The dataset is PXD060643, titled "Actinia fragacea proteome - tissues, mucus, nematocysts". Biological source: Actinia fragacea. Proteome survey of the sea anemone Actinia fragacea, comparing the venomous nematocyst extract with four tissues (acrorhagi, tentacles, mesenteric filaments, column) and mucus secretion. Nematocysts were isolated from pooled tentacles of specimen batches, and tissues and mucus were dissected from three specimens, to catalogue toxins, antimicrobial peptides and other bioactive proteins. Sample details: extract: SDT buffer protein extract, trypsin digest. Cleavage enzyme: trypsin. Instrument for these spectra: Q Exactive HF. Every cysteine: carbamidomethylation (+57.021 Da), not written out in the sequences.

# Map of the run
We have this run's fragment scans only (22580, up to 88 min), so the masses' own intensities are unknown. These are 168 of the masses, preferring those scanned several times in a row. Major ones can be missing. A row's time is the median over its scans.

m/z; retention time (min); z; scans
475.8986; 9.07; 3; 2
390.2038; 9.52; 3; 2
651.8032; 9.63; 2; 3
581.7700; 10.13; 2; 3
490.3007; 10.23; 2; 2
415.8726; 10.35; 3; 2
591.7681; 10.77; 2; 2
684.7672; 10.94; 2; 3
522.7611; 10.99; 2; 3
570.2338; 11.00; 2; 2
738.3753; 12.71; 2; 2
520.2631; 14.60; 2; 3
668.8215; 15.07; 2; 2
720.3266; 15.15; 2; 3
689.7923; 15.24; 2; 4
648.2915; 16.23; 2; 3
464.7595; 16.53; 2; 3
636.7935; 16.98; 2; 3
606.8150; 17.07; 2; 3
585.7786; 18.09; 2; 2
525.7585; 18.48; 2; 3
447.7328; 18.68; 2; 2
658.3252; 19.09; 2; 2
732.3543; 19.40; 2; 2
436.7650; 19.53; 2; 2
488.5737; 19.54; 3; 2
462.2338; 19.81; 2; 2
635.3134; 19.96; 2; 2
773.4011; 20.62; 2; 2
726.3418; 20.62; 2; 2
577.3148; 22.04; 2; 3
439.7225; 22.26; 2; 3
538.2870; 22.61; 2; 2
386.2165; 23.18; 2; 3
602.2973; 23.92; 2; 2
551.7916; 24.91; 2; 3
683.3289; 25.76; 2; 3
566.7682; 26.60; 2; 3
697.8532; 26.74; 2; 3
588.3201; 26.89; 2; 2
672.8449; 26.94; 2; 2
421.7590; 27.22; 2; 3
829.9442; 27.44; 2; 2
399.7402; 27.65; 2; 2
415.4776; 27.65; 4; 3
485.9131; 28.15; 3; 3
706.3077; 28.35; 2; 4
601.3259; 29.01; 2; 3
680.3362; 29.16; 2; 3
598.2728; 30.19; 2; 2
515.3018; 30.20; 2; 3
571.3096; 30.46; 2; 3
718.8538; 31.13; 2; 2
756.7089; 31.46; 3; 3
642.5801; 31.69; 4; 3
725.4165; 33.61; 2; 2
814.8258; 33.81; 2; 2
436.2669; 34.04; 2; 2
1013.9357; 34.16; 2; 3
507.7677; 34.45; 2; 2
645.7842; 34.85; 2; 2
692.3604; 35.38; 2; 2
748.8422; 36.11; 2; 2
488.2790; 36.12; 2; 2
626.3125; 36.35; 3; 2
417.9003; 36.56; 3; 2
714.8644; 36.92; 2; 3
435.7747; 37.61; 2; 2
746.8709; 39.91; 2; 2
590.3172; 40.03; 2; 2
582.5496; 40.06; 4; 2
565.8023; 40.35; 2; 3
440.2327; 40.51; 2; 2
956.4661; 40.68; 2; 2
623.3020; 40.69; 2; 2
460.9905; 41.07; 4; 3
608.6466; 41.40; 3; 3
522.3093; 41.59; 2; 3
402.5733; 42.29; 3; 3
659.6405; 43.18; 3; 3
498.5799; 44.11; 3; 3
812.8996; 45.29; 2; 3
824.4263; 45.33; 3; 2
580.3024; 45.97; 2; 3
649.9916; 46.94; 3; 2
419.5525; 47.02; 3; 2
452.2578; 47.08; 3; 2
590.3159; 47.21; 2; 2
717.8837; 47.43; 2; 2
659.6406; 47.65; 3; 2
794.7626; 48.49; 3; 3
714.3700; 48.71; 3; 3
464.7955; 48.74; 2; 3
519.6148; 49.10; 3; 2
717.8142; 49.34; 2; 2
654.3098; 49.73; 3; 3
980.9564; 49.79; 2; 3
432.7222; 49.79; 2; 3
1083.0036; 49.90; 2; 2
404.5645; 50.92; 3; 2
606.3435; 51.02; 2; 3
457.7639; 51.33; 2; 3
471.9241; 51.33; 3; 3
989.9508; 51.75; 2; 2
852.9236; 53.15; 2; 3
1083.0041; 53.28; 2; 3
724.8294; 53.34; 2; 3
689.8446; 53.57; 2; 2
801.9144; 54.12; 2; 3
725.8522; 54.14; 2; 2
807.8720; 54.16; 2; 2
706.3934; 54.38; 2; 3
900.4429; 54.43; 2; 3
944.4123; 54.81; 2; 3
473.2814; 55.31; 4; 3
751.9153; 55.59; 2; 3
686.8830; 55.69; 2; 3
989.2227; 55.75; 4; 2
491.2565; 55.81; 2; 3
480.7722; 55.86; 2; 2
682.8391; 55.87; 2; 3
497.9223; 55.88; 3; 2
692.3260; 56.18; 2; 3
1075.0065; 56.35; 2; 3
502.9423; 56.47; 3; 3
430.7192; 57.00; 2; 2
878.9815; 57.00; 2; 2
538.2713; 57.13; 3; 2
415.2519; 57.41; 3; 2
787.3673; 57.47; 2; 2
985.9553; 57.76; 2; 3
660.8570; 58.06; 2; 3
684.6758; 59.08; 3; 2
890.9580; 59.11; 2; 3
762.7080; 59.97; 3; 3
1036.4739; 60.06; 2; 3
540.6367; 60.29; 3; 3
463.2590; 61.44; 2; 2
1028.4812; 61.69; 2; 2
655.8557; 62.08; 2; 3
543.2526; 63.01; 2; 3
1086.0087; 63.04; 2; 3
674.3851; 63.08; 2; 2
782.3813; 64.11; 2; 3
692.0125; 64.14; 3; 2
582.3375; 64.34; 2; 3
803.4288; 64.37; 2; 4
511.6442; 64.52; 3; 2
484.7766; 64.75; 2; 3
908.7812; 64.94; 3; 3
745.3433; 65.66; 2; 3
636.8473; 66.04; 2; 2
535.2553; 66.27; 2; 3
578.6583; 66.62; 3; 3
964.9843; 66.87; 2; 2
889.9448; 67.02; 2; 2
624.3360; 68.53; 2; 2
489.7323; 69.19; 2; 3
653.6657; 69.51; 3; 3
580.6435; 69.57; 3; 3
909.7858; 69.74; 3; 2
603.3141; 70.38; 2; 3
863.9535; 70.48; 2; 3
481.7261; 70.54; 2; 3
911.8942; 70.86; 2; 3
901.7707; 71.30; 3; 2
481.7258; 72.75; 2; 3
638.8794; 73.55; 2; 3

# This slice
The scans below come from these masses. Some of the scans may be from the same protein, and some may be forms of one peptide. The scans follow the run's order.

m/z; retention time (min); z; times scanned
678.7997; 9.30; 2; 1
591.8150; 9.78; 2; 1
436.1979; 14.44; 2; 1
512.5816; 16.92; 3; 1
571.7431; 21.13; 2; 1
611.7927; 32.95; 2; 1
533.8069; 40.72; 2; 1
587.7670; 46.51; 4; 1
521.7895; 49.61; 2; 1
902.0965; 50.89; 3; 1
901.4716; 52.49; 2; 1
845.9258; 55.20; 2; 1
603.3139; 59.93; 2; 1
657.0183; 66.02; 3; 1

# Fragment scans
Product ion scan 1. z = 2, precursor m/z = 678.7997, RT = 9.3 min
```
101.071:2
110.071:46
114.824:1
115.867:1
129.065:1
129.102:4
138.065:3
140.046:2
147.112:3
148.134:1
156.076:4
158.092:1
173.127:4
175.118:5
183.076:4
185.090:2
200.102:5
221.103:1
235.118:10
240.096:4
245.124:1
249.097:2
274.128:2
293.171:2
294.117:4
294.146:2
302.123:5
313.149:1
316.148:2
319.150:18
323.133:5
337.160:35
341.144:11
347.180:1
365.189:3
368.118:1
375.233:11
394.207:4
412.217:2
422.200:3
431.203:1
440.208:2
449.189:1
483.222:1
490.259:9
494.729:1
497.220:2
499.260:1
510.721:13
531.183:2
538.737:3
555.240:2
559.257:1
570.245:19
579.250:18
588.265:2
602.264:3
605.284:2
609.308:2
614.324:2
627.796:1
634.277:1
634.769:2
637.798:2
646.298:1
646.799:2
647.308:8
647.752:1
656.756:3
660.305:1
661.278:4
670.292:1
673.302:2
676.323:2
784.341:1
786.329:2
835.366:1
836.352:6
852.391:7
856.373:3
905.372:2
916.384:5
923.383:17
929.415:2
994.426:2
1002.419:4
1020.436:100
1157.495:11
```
Best hit: AQHPSCADDISR (confident, 99%)
From: Golgi apparatus protein 1-like isoform X1 (LOC116292546, A0A6P8HIS0, Actinia tenebrosa)
What each peak is:
1020.436,y9
110.071,imm H
337.160,b3
570.245,y10-18^2
579.250,y10^2
319.150,b3-18
923.383,y8
510.721,y9^2
1157.495,y10
375.233,y3
341.144,b6^2
235.118,int. HP
490.259,y4
836.352,y7
175.118,y1
200.102,b2
1002.419,y9-18
183.076,b2-17
531.183,int. PSCAD
185.090,int. PS
101.071,imm Q
905.372,y8-18
605.284,y5
634.769,y11-17^2
676.323,y6
316.148,int. DIS
588.265,y5-17
245.124,y2-17
634.277,y11-18^2
158.092,y1-17

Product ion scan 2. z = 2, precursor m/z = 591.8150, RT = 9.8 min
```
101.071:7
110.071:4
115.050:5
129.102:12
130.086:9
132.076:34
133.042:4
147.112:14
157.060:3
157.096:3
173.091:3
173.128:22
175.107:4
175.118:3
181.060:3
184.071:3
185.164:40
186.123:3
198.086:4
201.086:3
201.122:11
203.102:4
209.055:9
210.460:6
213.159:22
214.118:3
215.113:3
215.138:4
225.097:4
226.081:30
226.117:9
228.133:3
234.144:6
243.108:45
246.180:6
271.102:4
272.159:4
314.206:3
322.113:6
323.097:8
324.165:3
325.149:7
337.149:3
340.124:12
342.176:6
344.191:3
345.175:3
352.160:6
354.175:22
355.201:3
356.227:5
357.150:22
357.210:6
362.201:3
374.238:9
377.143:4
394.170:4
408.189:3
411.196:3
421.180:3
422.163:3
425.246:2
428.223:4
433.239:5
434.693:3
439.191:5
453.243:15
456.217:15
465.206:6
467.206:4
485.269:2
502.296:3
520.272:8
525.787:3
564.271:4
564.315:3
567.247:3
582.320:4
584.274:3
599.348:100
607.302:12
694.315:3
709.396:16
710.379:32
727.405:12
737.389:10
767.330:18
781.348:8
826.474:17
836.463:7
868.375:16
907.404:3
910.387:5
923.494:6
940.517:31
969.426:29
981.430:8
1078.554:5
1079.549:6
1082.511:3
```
Best hit: NQNVQPQQVK (confident, 99%)
From: Calbindin-32-like isoform X1 (LOC116306424, A0A6P8J2P9, Actinia tenebrosa)
What each peak is:
599.348,y5
243.108,b2
710.379,y6-17
940.517,y8
226.081,b2-17
354.175,int. QPQ
357.150,b3
826.474,y7
456.217,b4
453.243,int. VQPQ
147.112,y1
129.102,y1-18
727.405,y6
340.124,b3-17
226.117,int. QP
374.238,y3
130.086,y1-17
101.071,imm Q
357.210,y3-17
246.180,y2
923.494,y8-17
342.176,int. QNV
439.191,b4-17
356.227,y3-18
225.097,b2-18
582.320,y5-17
428.223,a4
215.113,a2
214.118,int. NV
186.123,int. NV-28
228.133,int. VQ
567.247,b5-17
584.274,b5
502.296,y4
485.269,y4-17

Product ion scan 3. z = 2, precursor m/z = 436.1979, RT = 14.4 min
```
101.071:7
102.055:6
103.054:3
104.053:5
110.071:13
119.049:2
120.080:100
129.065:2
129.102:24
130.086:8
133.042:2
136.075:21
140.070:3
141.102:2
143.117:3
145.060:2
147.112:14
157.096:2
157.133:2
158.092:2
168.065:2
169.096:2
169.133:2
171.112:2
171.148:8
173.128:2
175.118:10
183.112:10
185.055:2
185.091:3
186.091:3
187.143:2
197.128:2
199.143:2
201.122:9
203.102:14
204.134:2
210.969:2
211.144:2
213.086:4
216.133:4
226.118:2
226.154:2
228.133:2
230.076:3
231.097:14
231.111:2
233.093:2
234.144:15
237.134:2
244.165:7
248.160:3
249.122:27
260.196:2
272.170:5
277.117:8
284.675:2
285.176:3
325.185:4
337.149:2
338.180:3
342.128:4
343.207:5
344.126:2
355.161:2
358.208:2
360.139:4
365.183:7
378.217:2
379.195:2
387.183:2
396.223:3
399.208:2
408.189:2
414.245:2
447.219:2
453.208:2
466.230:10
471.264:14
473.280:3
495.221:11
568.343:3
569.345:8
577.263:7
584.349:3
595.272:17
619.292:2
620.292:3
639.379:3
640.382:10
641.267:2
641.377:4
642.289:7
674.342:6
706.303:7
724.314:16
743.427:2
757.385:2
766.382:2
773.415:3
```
Best hit: FEETMSK (confident, 99%)
From: Golgi apparatus protein 1-like isoform X1 (LOC116292546, A0A6P8HIS0, Actinia tenebrosa)
What each peak is:
120.080,imm F
249.122,a2
129.102,y1-18
595.272,y5
724.314,y6
234.144,y2
147.112,y1
203.102,int. ET-28
231.097,int. ET
466.230,y4
130.086,y1-17
277.117,b2
577.263,y5-18
706.303,y6-18
365.183,y3
102.055,imm E
104.053,imm M
216.133,y2-18
342.128,int. EET-18
360.139,int. EET
213.086,int. ET-18
233.093,int. TM

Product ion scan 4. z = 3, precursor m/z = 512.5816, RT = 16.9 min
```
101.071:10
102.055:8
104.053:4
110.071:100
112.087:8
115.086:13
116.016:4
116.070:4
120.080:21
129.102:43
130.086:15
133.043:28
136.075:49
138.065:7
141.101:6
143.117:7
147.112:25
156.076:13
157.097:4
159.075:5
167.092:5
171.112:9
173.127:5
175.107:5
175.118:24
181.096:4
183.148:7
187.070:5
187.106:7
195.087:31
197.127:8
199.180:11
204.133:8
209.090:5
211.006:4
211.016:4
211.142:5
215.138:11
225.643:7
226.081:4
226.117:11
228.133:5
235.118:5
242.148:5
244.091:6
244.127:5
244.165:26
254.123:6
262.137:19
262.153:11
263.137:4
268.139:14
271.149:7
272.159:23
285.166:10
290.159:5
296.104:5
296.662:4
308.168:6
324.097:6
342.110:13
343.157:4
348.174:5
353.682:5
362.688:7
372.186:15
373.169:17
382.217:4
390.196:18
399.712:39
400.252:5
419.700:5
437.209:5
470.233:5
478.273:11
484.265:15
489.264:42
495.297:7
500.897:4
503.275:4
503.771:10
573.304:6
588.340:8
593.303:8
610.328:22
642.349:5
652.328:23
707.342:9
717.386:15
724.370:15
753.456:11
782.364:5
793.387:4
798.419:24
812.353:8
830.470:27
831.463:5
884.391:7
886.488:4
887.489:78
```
Best hit: QRPIDNCYVQDK (confident, 99%)
From: Uncharacterized protein LOC116300603 (LOC116300603, A0A6P8ICM1, Actinia tenebrosa)
What each peak is:
136.075,imm Y
129.102,y1-18
489.264,y4
133.043,imm C(cam)
147.112,y1
652.328,y5
610.328,b5
262.137,y2
390.196,y3
373.169,y3-17
130.086,y1-17
724.370,b6
372.186,y3-18
268.139,b2-17
478.273,b4-17
285.166,b2
101.071,a1
707.342,b6-17
112.087,imm R-17
593.303,b5-17
812.353,y6
362.688,b6^2
884.391,b7
495.297,b4
244.127,y2-18
353.682,b6-18^2
382.217,b3
343.157,int. IDN
296.662,b5-18^2

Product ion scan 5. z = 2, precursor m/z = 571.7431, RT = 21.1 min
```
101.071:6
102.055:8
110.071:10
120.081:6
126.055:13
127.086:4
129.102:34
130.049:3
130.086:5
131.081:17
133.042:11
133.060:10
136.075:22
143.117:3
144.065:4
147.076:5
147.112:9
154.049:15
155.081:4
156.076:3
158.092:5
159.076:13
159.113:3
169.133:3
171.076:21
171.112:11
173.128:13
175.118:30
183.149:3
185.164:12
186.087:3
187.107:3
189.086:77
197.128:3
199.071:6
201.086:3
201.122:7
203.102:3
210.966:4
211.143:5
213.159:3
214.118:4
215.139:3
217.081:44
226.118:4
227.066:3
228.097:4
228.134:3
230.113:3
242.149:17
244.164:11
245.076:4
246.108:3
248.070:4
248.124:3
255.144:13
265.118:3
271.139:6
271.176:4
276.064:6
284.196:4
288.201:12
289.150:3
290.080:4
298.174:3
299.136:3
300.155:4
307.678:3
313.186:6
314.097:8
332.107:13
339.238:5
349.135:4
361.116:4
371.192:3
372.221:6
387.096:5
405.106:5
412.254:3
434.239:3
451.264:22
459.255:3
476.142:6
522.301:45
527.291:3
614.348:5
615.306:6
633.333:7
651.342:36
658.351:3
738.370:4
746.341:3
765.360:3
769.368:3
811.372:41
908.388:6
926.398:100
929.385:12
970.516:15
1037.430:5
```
Best hit: SEDCEAYIR (confident, 99%)
From: Golgi apparatus protein 1-like isoform X1 (LOC116292546, A0A6P8HIS0, Actinia tenebrosa)
What each peak is:
926.398,y7
189.086,a2
522.301,y4
217.081,b2
811.372,y6
651.342,y5
175.118,y1
136.075,imm Y
451.264,y3
332.107,b3
288.201,y2
133.042,imm C(cam)
314.097,b3-18
102.055,imm E
633.333,y5-18
199.071,b2-18
276.064,int. DC
908.388,y7-18
476.142,int. DCEA
1037.430,y8-18
158.092,y1-17
387.096,int. EDC-18
405.106,int. EDC
248.070,int. DC-28
245.076,int. ED
361.116,int. CEA
290.080,int. CE
271.176,y2-17
201.086,int. EA
434.239,y3-17
227.066,int. ED-18

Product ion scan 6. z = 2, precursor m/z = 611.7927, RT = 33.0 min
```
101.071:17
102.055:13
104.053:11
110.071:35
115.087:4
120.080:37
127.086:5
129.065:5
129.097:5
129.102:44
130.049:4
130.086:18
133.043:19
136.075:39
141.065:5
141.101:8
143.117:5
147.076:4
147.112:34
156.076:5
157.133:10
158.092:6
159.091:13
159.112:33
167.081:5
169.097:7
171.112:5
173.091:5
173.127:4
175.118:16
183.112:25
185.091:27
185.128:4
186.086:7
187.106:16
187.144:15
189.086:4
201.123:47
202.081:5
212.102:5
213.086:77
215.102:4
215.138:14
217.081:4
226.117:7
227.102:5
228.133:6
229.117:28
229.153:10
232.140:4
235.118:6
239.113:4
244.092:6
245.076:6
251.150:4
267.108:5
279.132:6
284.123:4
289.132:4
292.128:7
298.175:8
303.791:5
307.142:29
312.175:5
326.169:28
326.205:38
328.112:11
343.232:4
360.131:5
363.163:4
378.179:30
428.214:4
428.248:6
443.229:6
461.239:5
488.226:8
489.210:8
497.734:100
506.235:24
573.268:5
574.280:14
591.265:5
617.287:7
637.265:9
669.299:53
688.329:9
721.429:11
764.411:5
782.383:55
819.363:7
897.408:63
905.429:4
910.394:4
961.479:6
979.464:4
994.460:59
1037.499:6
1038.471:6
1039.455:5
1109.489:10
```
Best hit: LDPDLYQACK (confident, 99%)
From: Golgi apparatus protein 1-like isoform X1 (LOC116292546, A0A6P8HIS0, Actinia tenebrosa)
What each peak is:
497.734,y8^2
213.086,int. DP
897.408,y7
994.460,y8
782.383,y6
669.299,y5
201.123,a2
129.102,y1-18
136.075,imm Y
147.112,y1
378.179,y3
307.142,y2
229.117,b2
326.169,b3
185.091,int. DP-28
506.235,y4
133.043,imm C(cam)
130.086,y1-17
101.071,imm Q
328.112,int. DPD
1109.489,y9
688.329,int. PDLYQA
489.210,y4-17
488.226,y4-18
298.175,a3
292.128,int. YQ
617.287,int. PDLYQ
360.131,int. QAC
289.132,y2-18
363.163,int. YQA

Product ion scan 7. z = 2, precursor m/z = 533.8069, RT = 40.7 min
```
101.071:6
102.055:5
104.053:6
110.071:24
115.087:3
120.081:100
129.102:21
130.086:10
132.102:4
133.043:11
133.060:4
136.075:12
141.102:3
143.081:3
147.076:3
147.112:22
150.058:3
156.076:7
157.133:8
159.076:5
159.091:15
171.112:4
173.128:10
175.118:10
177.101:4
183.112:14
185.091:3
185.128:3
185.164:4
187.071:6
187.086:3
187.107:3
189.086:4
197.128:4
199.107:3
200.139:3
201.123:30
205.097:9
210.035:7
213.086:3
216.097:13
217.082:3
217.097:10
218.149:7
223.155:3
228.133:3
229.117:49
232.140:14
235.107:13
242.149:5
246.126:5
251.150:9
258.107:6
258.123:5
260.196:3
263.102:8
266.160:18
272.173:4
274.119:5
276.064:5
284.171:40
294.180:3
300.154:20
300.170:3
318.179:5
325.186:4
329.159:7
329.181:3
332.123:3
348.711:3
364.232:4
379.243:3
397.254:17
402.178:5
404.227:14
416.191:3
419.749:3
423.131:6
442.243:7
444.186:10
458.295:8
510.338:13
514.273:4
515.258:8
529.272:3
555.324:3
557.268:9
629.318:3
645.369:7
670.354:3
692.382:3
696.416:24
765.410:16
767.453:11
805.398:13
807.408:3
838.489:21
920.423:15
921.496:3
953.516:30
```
Best hit: IDAAWIIHK (confident, 99%)
From: Uncharacterized protein LOC116300603 (LOC116300603, A0A6P8ICM1, Actinia tenebrosa)
What each peak is:
229.117,b2
284.171,y2
953.516,y8
201.123,a2
110.071,imm H
696.416,y5
147.112,y1
129.102,y1-18
838.489,y7
300.154,b3
266.160,y2-18
397.254,y3
159.091,imm W
510.338,y4
767.453,y6
130.086,y1-17
444.186,int. DAAW
557.268,b5
329.159,int. AAW
442.243,int. AAWI
258.107,int. DAA
364.232,int. IIH
670.354,b6
348.711,y5^2
419.749,y7^2
529.272,a5
379.243,y3-18

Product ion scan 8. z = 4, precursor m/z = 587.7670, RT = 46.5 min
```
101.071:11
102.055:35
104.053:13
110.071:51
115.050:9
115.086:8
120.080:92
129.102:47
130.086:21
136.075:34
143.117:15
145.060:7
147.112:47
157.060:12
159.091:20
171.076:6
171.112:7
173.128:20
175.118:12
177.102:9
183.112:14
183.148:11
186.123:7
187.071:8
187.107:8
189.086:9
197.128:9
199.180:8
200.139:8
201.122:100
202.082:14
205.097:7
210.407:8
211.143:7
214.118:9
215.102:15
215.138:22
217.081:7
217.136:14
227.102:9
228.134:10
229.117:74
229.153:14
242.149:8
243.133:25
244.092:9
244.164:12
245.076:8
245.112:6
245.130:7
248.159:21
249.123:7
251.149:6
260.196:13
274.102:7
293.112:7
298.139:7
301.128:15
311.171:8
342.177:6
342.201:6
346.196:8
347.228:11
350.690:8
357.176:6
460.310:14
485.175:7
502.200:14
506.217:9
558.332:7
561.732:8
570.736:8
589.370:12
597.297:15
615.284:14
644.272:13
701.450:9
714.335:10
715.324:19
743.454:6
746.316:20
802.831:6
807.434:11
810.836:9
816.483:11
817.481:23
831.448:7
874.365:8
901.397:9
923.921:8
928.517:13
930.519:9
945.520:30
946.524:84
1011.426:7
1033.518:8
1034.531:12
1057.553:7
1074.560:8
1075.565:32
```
Best hit: SNYHLIEGFFEHCHDDVTK (confident, 99%)
From: Golgi apparatus protein 1-like isoform X1 (LOC116292546, A0A6P8HIS0, Actinia tenebrosa)
What each peak is:
120.080,imm F
110.071,imm H
147.112,y1
129.102,y1-18
102.055,imm E
136.075,imm Y
248.159,y2
130.086,y1-17
746.316,y12^2
615.284,b5
502.200,b4
202.082,b2
644.272,y10^2
347.228,y3
714.335,y6
506.217,y8^2
810.836,y13^2
561.732,y9-18^2
874.365,y7
570.736,y9^2
923.921,y15^2
1011.426,y8
485.175,b4-17

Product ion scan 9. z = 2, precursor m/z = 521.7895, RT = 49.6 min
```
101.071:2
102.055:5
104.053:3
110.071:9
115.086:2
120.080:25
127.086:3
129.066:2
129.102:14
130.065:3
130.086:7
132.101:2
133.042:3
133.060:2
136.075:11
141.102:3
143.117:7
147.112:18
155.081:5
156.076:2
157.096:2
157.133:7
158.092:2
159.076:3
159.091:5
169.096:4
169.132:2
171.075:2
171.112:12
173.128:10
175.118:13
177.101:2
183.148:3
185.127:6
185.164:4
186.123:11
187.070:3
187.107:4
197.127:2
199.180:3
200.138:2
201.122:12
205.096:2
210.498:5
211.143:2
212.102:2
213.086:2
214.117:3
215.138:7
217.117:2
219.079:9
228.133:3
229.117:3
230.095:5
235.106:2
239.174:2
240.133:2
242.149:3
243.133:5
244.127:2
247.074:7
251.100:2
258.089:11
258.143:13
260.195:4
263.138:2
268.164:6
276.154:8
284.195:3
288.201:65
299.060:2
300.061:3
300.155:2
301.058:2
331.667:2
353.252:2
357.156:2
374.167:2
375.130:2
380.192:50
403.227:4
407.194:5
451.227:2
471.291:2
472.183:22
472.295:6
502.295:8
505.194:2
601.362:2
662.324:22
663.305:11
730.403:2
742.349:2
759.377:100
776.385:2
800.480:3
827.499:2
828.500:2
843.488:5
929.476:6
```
Best hit: LGIPCVDIR (confident, 99%)
From: glutamate carboxypeptidase II (LOC116289455, A0A6P8HAW0, Actinia tenebrosa)
What each peak is:
759.377,y6
288.201,y2
380.192,y6^2
472.183,int. PCVD
662.324,y5
175.118,y1
201.122,int. DI-28
171.112,b2
258.089,int. PC
502.295,y4
143.117,a2
929.476,y8
268.164,int. GIP
230.095,int. PC-28
403.227,y3
133.042,imm C(cam)
284.195,b3
183.148,int. IP-28
229.117,int. DI
742.349,y6-17
375.130,int. CVD
357.156,int. PCV
158.092,y1-17
211.143,int. IP
331.667,y5^2

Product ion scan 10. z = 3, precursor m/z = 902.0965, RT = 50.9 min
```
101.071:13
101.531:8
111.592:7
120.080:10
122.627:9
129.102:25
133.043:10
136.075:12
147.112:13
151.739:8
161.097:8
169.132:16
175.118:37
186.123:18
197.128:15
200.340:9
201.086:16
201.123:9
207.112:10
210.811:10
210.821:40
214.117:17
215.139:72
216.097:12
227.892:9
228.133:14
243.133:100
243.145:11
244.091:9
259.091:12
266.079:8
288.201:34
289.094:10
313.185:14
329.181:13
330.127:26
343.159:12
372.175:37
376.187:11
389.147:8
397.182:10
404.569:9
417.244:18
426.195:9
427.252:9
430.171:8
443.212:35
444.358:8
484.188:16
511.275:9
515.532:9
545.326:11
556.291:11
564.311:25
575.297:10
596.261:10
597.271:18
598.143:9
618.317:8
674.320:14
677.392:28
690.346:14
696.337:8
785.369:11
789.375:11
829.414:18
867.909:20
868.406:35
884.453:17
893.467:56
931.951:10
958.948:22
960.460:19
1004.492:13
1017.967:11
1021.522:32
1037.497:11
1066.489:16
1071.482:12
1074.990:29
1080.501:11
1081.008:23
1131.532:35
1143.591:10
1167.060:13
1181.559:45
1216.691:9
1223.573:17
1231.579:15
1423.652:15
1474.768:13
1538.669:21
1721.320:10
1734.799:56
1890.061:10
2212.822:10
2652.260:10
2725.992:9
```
Best hit: LEEALNDGKPVDNQCQSELFEIR (confident, 99%)
From: Golgi apparatus protein 1-like isoform X1 (LOC116292546, A0A6P8HIS0, Actinia tenebrosa)
What each peak is:
243.133,b2
215.139,a2
893.467,y7
1734.799,y14
1181.559,y9
175.118,y1
372.175,b3
443.212,b4
868.406,y14^2 M+1
1131.532,y19^2
288.201,y2
1021.522,y8
1074.990,y18^2
677.392,y5
330.127,int. EEA
564.311,y4
1538.669,y12
867.909,y14^2
960.460,y16^2
186.123,int. GK
417.244,y3
201.086,int. EA
1066.489,y18-17^2
169.132,int. PV-28
1231.579,y21^2
1423.652,y11
197.128,int. PV
228.133,int. LN
1167.060,y20^2
101.071,imm Q
1004.492,y8-17
343.159,int. LND
259.091,int. EE
216.097,int. QS
785.369,b7
556.291,b5
1017.967,y17^2
931.951,y15^2
289.094,int. QC
120.080,imm F
575.297,b11-17^2
133.043,imm C(cam)
426.195,int. PVDN
511.275,y8^2

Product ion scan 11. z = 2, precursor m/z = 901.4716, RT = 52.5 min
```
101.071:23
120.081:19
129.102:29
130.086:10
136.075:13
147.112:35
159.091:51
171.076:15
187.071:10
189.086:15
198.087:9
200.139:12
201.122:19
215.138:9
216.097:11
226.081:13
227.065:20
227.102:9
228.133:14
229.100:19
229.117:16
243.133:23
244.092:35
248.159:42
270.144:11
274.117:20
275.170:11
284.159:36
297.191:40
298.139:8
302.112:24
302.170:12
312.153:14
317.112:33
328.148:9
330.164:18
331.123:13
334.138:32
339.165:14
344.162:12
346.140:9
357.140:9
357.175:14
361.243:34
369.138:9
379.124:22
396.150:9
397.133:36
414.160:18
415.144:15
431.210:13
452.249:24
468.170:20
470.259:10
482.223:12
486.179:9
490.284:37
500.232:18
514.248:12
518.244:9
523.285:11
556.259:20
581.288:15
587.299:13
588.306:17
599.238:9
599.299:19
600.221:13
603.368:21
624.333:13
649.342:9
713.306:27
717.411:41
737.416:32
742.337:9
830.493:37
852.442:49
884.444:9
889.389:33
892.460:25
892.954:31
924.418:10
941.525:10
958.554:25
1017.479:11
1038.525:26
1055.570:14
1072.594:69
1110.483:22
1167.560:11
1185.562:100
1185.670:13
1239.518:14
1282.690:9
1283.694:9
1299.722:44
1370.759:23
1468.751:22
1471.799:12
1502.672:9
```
Best hit: QDSTANLNQLNLELTK (confident, 99%)
From: Uncharacterized protein LOC116300603 (LOC116300603, A0A6P8ICM1, Actinia tenebrosa)
What each peak is:
1072.594,y9
1299.722,y11
248.159,y2
717.411,y6
490.284,y4
830.493,y7
244.092,b2
147.112,y1
361.243,y3
892.954,precursor-17^2
129.102,y1-18
713.306,b7-17
892.460,precursor-18^2
958.554,y8
101.071,a1
1370.759,y12
603.368,y5
227.065,b2-17
414.160,b4-18
415.144,b4-17
357.175,int. NLE
339.165,int. NLE-18
1055.570,y9-17
600.221,b6-17
226.081,b2-18
331.123,b3
1185.670,y10
1471.799,y13
216.097,a2
470.259,int. LNLE
130.086,y1-17
941.525,y8-17
486.179,b5-17
599.238,b6-18
1283.694,y11-17 M+1
1282.690,y11-17

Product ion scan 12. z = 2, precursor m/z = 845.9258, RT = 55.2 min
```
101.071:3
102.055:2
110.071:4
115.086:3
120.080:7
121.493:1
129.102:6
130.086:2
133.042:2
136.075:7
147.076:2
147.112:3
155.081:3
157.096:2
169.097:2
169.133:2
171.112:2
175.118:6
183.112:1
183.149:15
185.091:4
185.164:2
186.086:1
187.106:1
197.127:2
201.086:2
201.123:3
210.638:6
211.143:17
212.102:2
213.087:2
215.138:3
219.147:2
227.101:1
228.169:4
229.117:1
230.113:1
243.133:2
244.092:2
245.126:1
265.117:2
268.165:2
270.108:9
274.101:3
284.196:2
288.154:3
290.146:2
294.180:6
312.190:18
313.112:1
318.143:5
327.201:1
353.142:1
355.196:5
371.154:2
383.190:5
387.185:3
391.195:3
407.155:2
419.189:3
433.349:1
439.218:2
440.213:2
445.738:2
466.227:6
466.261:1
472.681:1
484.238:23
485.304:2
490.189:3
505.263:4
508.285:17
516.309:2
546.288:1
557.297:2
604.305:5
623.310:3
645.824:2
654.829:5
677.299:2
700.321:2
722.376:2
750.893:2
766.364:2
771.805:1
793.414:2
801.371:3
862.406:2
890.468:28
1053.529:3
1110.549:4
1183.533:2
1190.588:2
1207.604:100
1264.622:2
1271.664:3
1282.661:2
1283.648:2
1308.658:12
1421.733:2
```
Best hit: GDPLTPGYPAVDGIYR (confident, 99%)
From: glutamate carboxypeptidase II (LOC116289455, A0A6P8HAW0, Actinia tenebrosa)
What each peak is:
1207.604,y11
890.468,y8
484.238,b5
312.190,int. PLT
508.285,y4
211.143,int. PL
183.149,int. PL-28
1308.658,y12
270.108,b3
136.075,imm Y
294.180,int. PLT-18
175.118,y1
466.227,b5-18
383.190,b4
604.305,y11^2
318.143,int. PGY
654.829,y12^2
355.196,a4
1110.549,y10
185.091,int. DP-28
1053.529,y9
215.138,int. LT
155.081,int. PG
419.189,int. TPGY
623.310,y5
801.371,b8
645.824,y12-18^2
445.738,y8^2
171.112,int. AV
750.893,y14-18^2
793.414,y7
1190.588,y11-17
722.376,y6
1421.733,y13
169.097,int. PA
197.127,int. LT-18
440.213,int. PAVDG
268.165,int. PAV
213.087,int. DP
466.261,int. PLTPG

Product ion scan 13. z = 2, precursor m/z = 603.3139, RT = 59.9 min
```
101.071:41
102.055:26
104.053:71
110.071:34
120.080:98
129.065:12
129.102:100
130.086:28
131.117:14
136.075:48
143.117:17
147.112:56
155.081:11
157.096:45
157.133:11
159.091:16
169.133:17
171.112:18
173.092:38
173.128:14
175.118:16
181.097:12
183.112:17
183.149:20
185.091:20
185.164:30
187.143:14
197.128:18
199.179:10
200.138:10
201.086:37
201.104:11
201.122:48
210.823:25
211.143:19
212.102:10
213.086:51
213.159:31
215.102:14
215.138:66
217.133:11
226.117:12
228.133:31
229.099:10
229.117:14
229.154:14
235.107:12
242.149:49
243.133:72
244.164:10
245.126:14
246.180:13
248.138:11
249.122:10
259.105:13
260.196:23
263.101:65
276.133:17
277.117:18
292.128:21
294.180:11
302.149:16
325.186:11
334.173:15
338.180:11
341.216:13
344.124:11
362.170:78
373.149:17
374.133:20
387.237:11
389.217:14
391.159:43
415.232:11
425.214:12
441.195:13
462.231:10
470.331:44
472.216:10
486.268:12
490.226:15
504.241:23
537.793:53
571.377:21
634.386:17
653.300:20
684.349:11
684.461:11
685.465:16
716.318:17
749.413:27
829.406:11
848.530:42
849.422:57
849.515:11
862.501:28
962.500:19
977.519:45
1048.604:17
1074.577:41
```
Best hit: MPDIDFQLVK (confident, 99%)
From: Golgi apparatus protein 1-like isoform X1 (LOC116292546, A0A6P8HIS0, Actinia tenebrosa)
What each peak is:
129.102,y1-18
120.080,imm F
104.053,imm M
147.112,y1
537.793,y9^2
977.519,y8
391.159,int. DFQ
101.071,imm Q
1074.577,y9
130.086,y1-17
862.501,y7
749.413,y6
504.241,int. IDFQ
634.386,y5
716.318,int. PDIDFQ
389.217,int. FQL
229.154,y2-17
441.195,int. PDID
341.216,int. QLV
246.180,y2
201.104,a2
344.124,b3
229.099,b2

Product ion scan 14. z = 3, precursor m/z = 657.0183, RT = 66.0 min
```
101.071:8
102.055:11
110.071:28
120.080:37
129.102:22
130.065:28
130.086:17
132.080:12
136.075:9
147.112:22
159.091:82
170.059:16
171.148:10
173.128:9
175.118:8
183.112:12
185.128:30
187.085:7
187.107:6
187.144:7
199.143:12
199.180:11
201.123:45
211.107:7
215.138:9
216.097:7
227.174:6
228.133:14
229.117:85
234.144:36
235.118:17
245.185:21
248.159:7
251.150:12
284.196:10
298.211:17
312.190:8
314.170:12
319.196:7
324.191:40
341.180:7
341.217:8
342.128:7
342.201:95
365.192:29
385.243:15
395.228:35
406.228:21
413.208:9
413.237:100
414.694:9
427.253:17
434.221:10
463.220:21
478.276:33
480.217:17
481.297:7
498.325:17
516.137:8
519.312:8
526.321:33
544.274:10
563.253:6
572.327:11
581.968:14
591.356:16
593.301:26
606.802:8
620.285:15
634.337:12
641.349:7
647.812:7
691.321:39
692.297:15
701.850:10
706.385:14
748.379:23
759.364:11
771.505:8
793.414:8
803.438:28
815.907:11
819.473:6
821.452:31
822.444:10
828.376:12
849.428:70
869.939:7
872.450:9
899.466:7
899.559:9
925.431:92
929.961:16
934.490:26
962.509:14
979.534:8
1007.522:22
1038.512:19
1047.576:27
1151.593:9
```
Best hit: NIHILTEWITNDISATK (confident, 99%)
From: Nicotinamide-nucleotide adenylyltransferase (LOC116287624, A0A6P8HBV6, Actinia tenebrosa)
What each peak is:
159.091,imm W
849.428,y8
478.276,b4
821.452,b7
365.192,b3
803.438,b7-18
110.071,imm H
748.379,y7
1007.522,b8
147.112,y1
129.102,y1-18
406.228,y4
130.086,y1-17
591.356,b5
962.509,y9
228.133,b2
634.337,y6
102.055,imm E
519.312,y5
979.534,a8
248.159,y2
211.107,b2-17
319.196,y3

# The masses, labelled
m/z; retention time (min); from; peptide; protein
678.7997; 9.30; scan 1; AQHPSCADDISR; Golgi apparatus protein 1-like isoform X1 (A0A6P8HIS0)
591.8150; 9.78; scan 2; NQNVQPQQVK; Calbindin-32-like isoform X1 (A0A6P8J2P9)
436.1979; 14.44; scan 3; FEETMSK; Golgi apparatus protein 1-like isoform X1 (A0A6P8HIS0)
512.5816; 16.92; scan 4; QRPIDNCYVQDK; Uncharacterized protein LOC116300603 (A0A6P8ICM1)
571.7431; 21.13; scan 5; SEDCEAYIR; Golgi apparatus protein 1-like isoform X1 (A0A6P8HIS0)
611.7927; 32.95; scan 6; LDPDLYQACK; Golgi apparatus protein 1-like isoform X1 (A0A6P8HIS0)
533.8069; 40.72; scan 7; IDAAWIIHK; Uncharacterized protein LOC116300603 (A0A6P8ICM1)
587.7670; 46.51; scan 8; SNYHLIEGFFEHCHDDVTK; Golgi apparatus protein 1-like isoform X1 (A0A6P8HIS0)
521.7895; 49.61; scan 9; LGIPCVDIR; glutamate carboxypeptidase II (A0A6P8HAW0)
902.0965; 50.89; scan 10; LEEALNDGKPVDNQCQSELFEIR; Golgi apparatus protein 1-like isoform X1 (A0A6P8HIS0)
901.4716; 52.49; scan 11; QDSTANLNQLNLELTK; Uncharacterized protein LOC116300603 (A0A6P8ICM1)
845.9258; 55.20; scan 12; GDPLTPGYPAVDGIYR; glutamate carboxypeptidase II (A0A6P8HAW0)
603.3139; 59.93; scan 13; MPDIDFQLVK; Golgi apparatus protein 1-like isoform X1 (A0A6P8HIS0)
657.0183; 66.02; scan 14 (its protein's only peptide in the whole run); NIHILTEWITNDISATK; Nicotinamide-nucleotide adenylyltransferase (A0A6P8HBV6) (rests on one peptide)

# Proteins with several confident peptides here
- Scans 1, 3, 5, 6, 8, 10 and 13: 7 peptides of Golgi apparatus protein 1-like isoform X1 (LOC116292546, A0A6P8HIS0, Actinia tenebrosa). These scans cover residues 97-108, 214-232, 320-326, 384-406, 539-548, 847-856 and 947-955 of its 1141 residues.
- Scans 4, 7 and 11: 3 peptides of Uncharacterized protein LOC116300603 (LOC116300603, A0A6P8ICM1, Actinia tenebrosa). These scans cover residues 143-151, 197-212 and 222-233 of its 293 residues.
- Scans 9 and 12: 2 peptides of glutamate carboxypeptidase II (LOC116289455, A0A6P8HAW0, Actinia tenebrosa). These scans cover residues 266-281 and 524-532 of its 737 residues.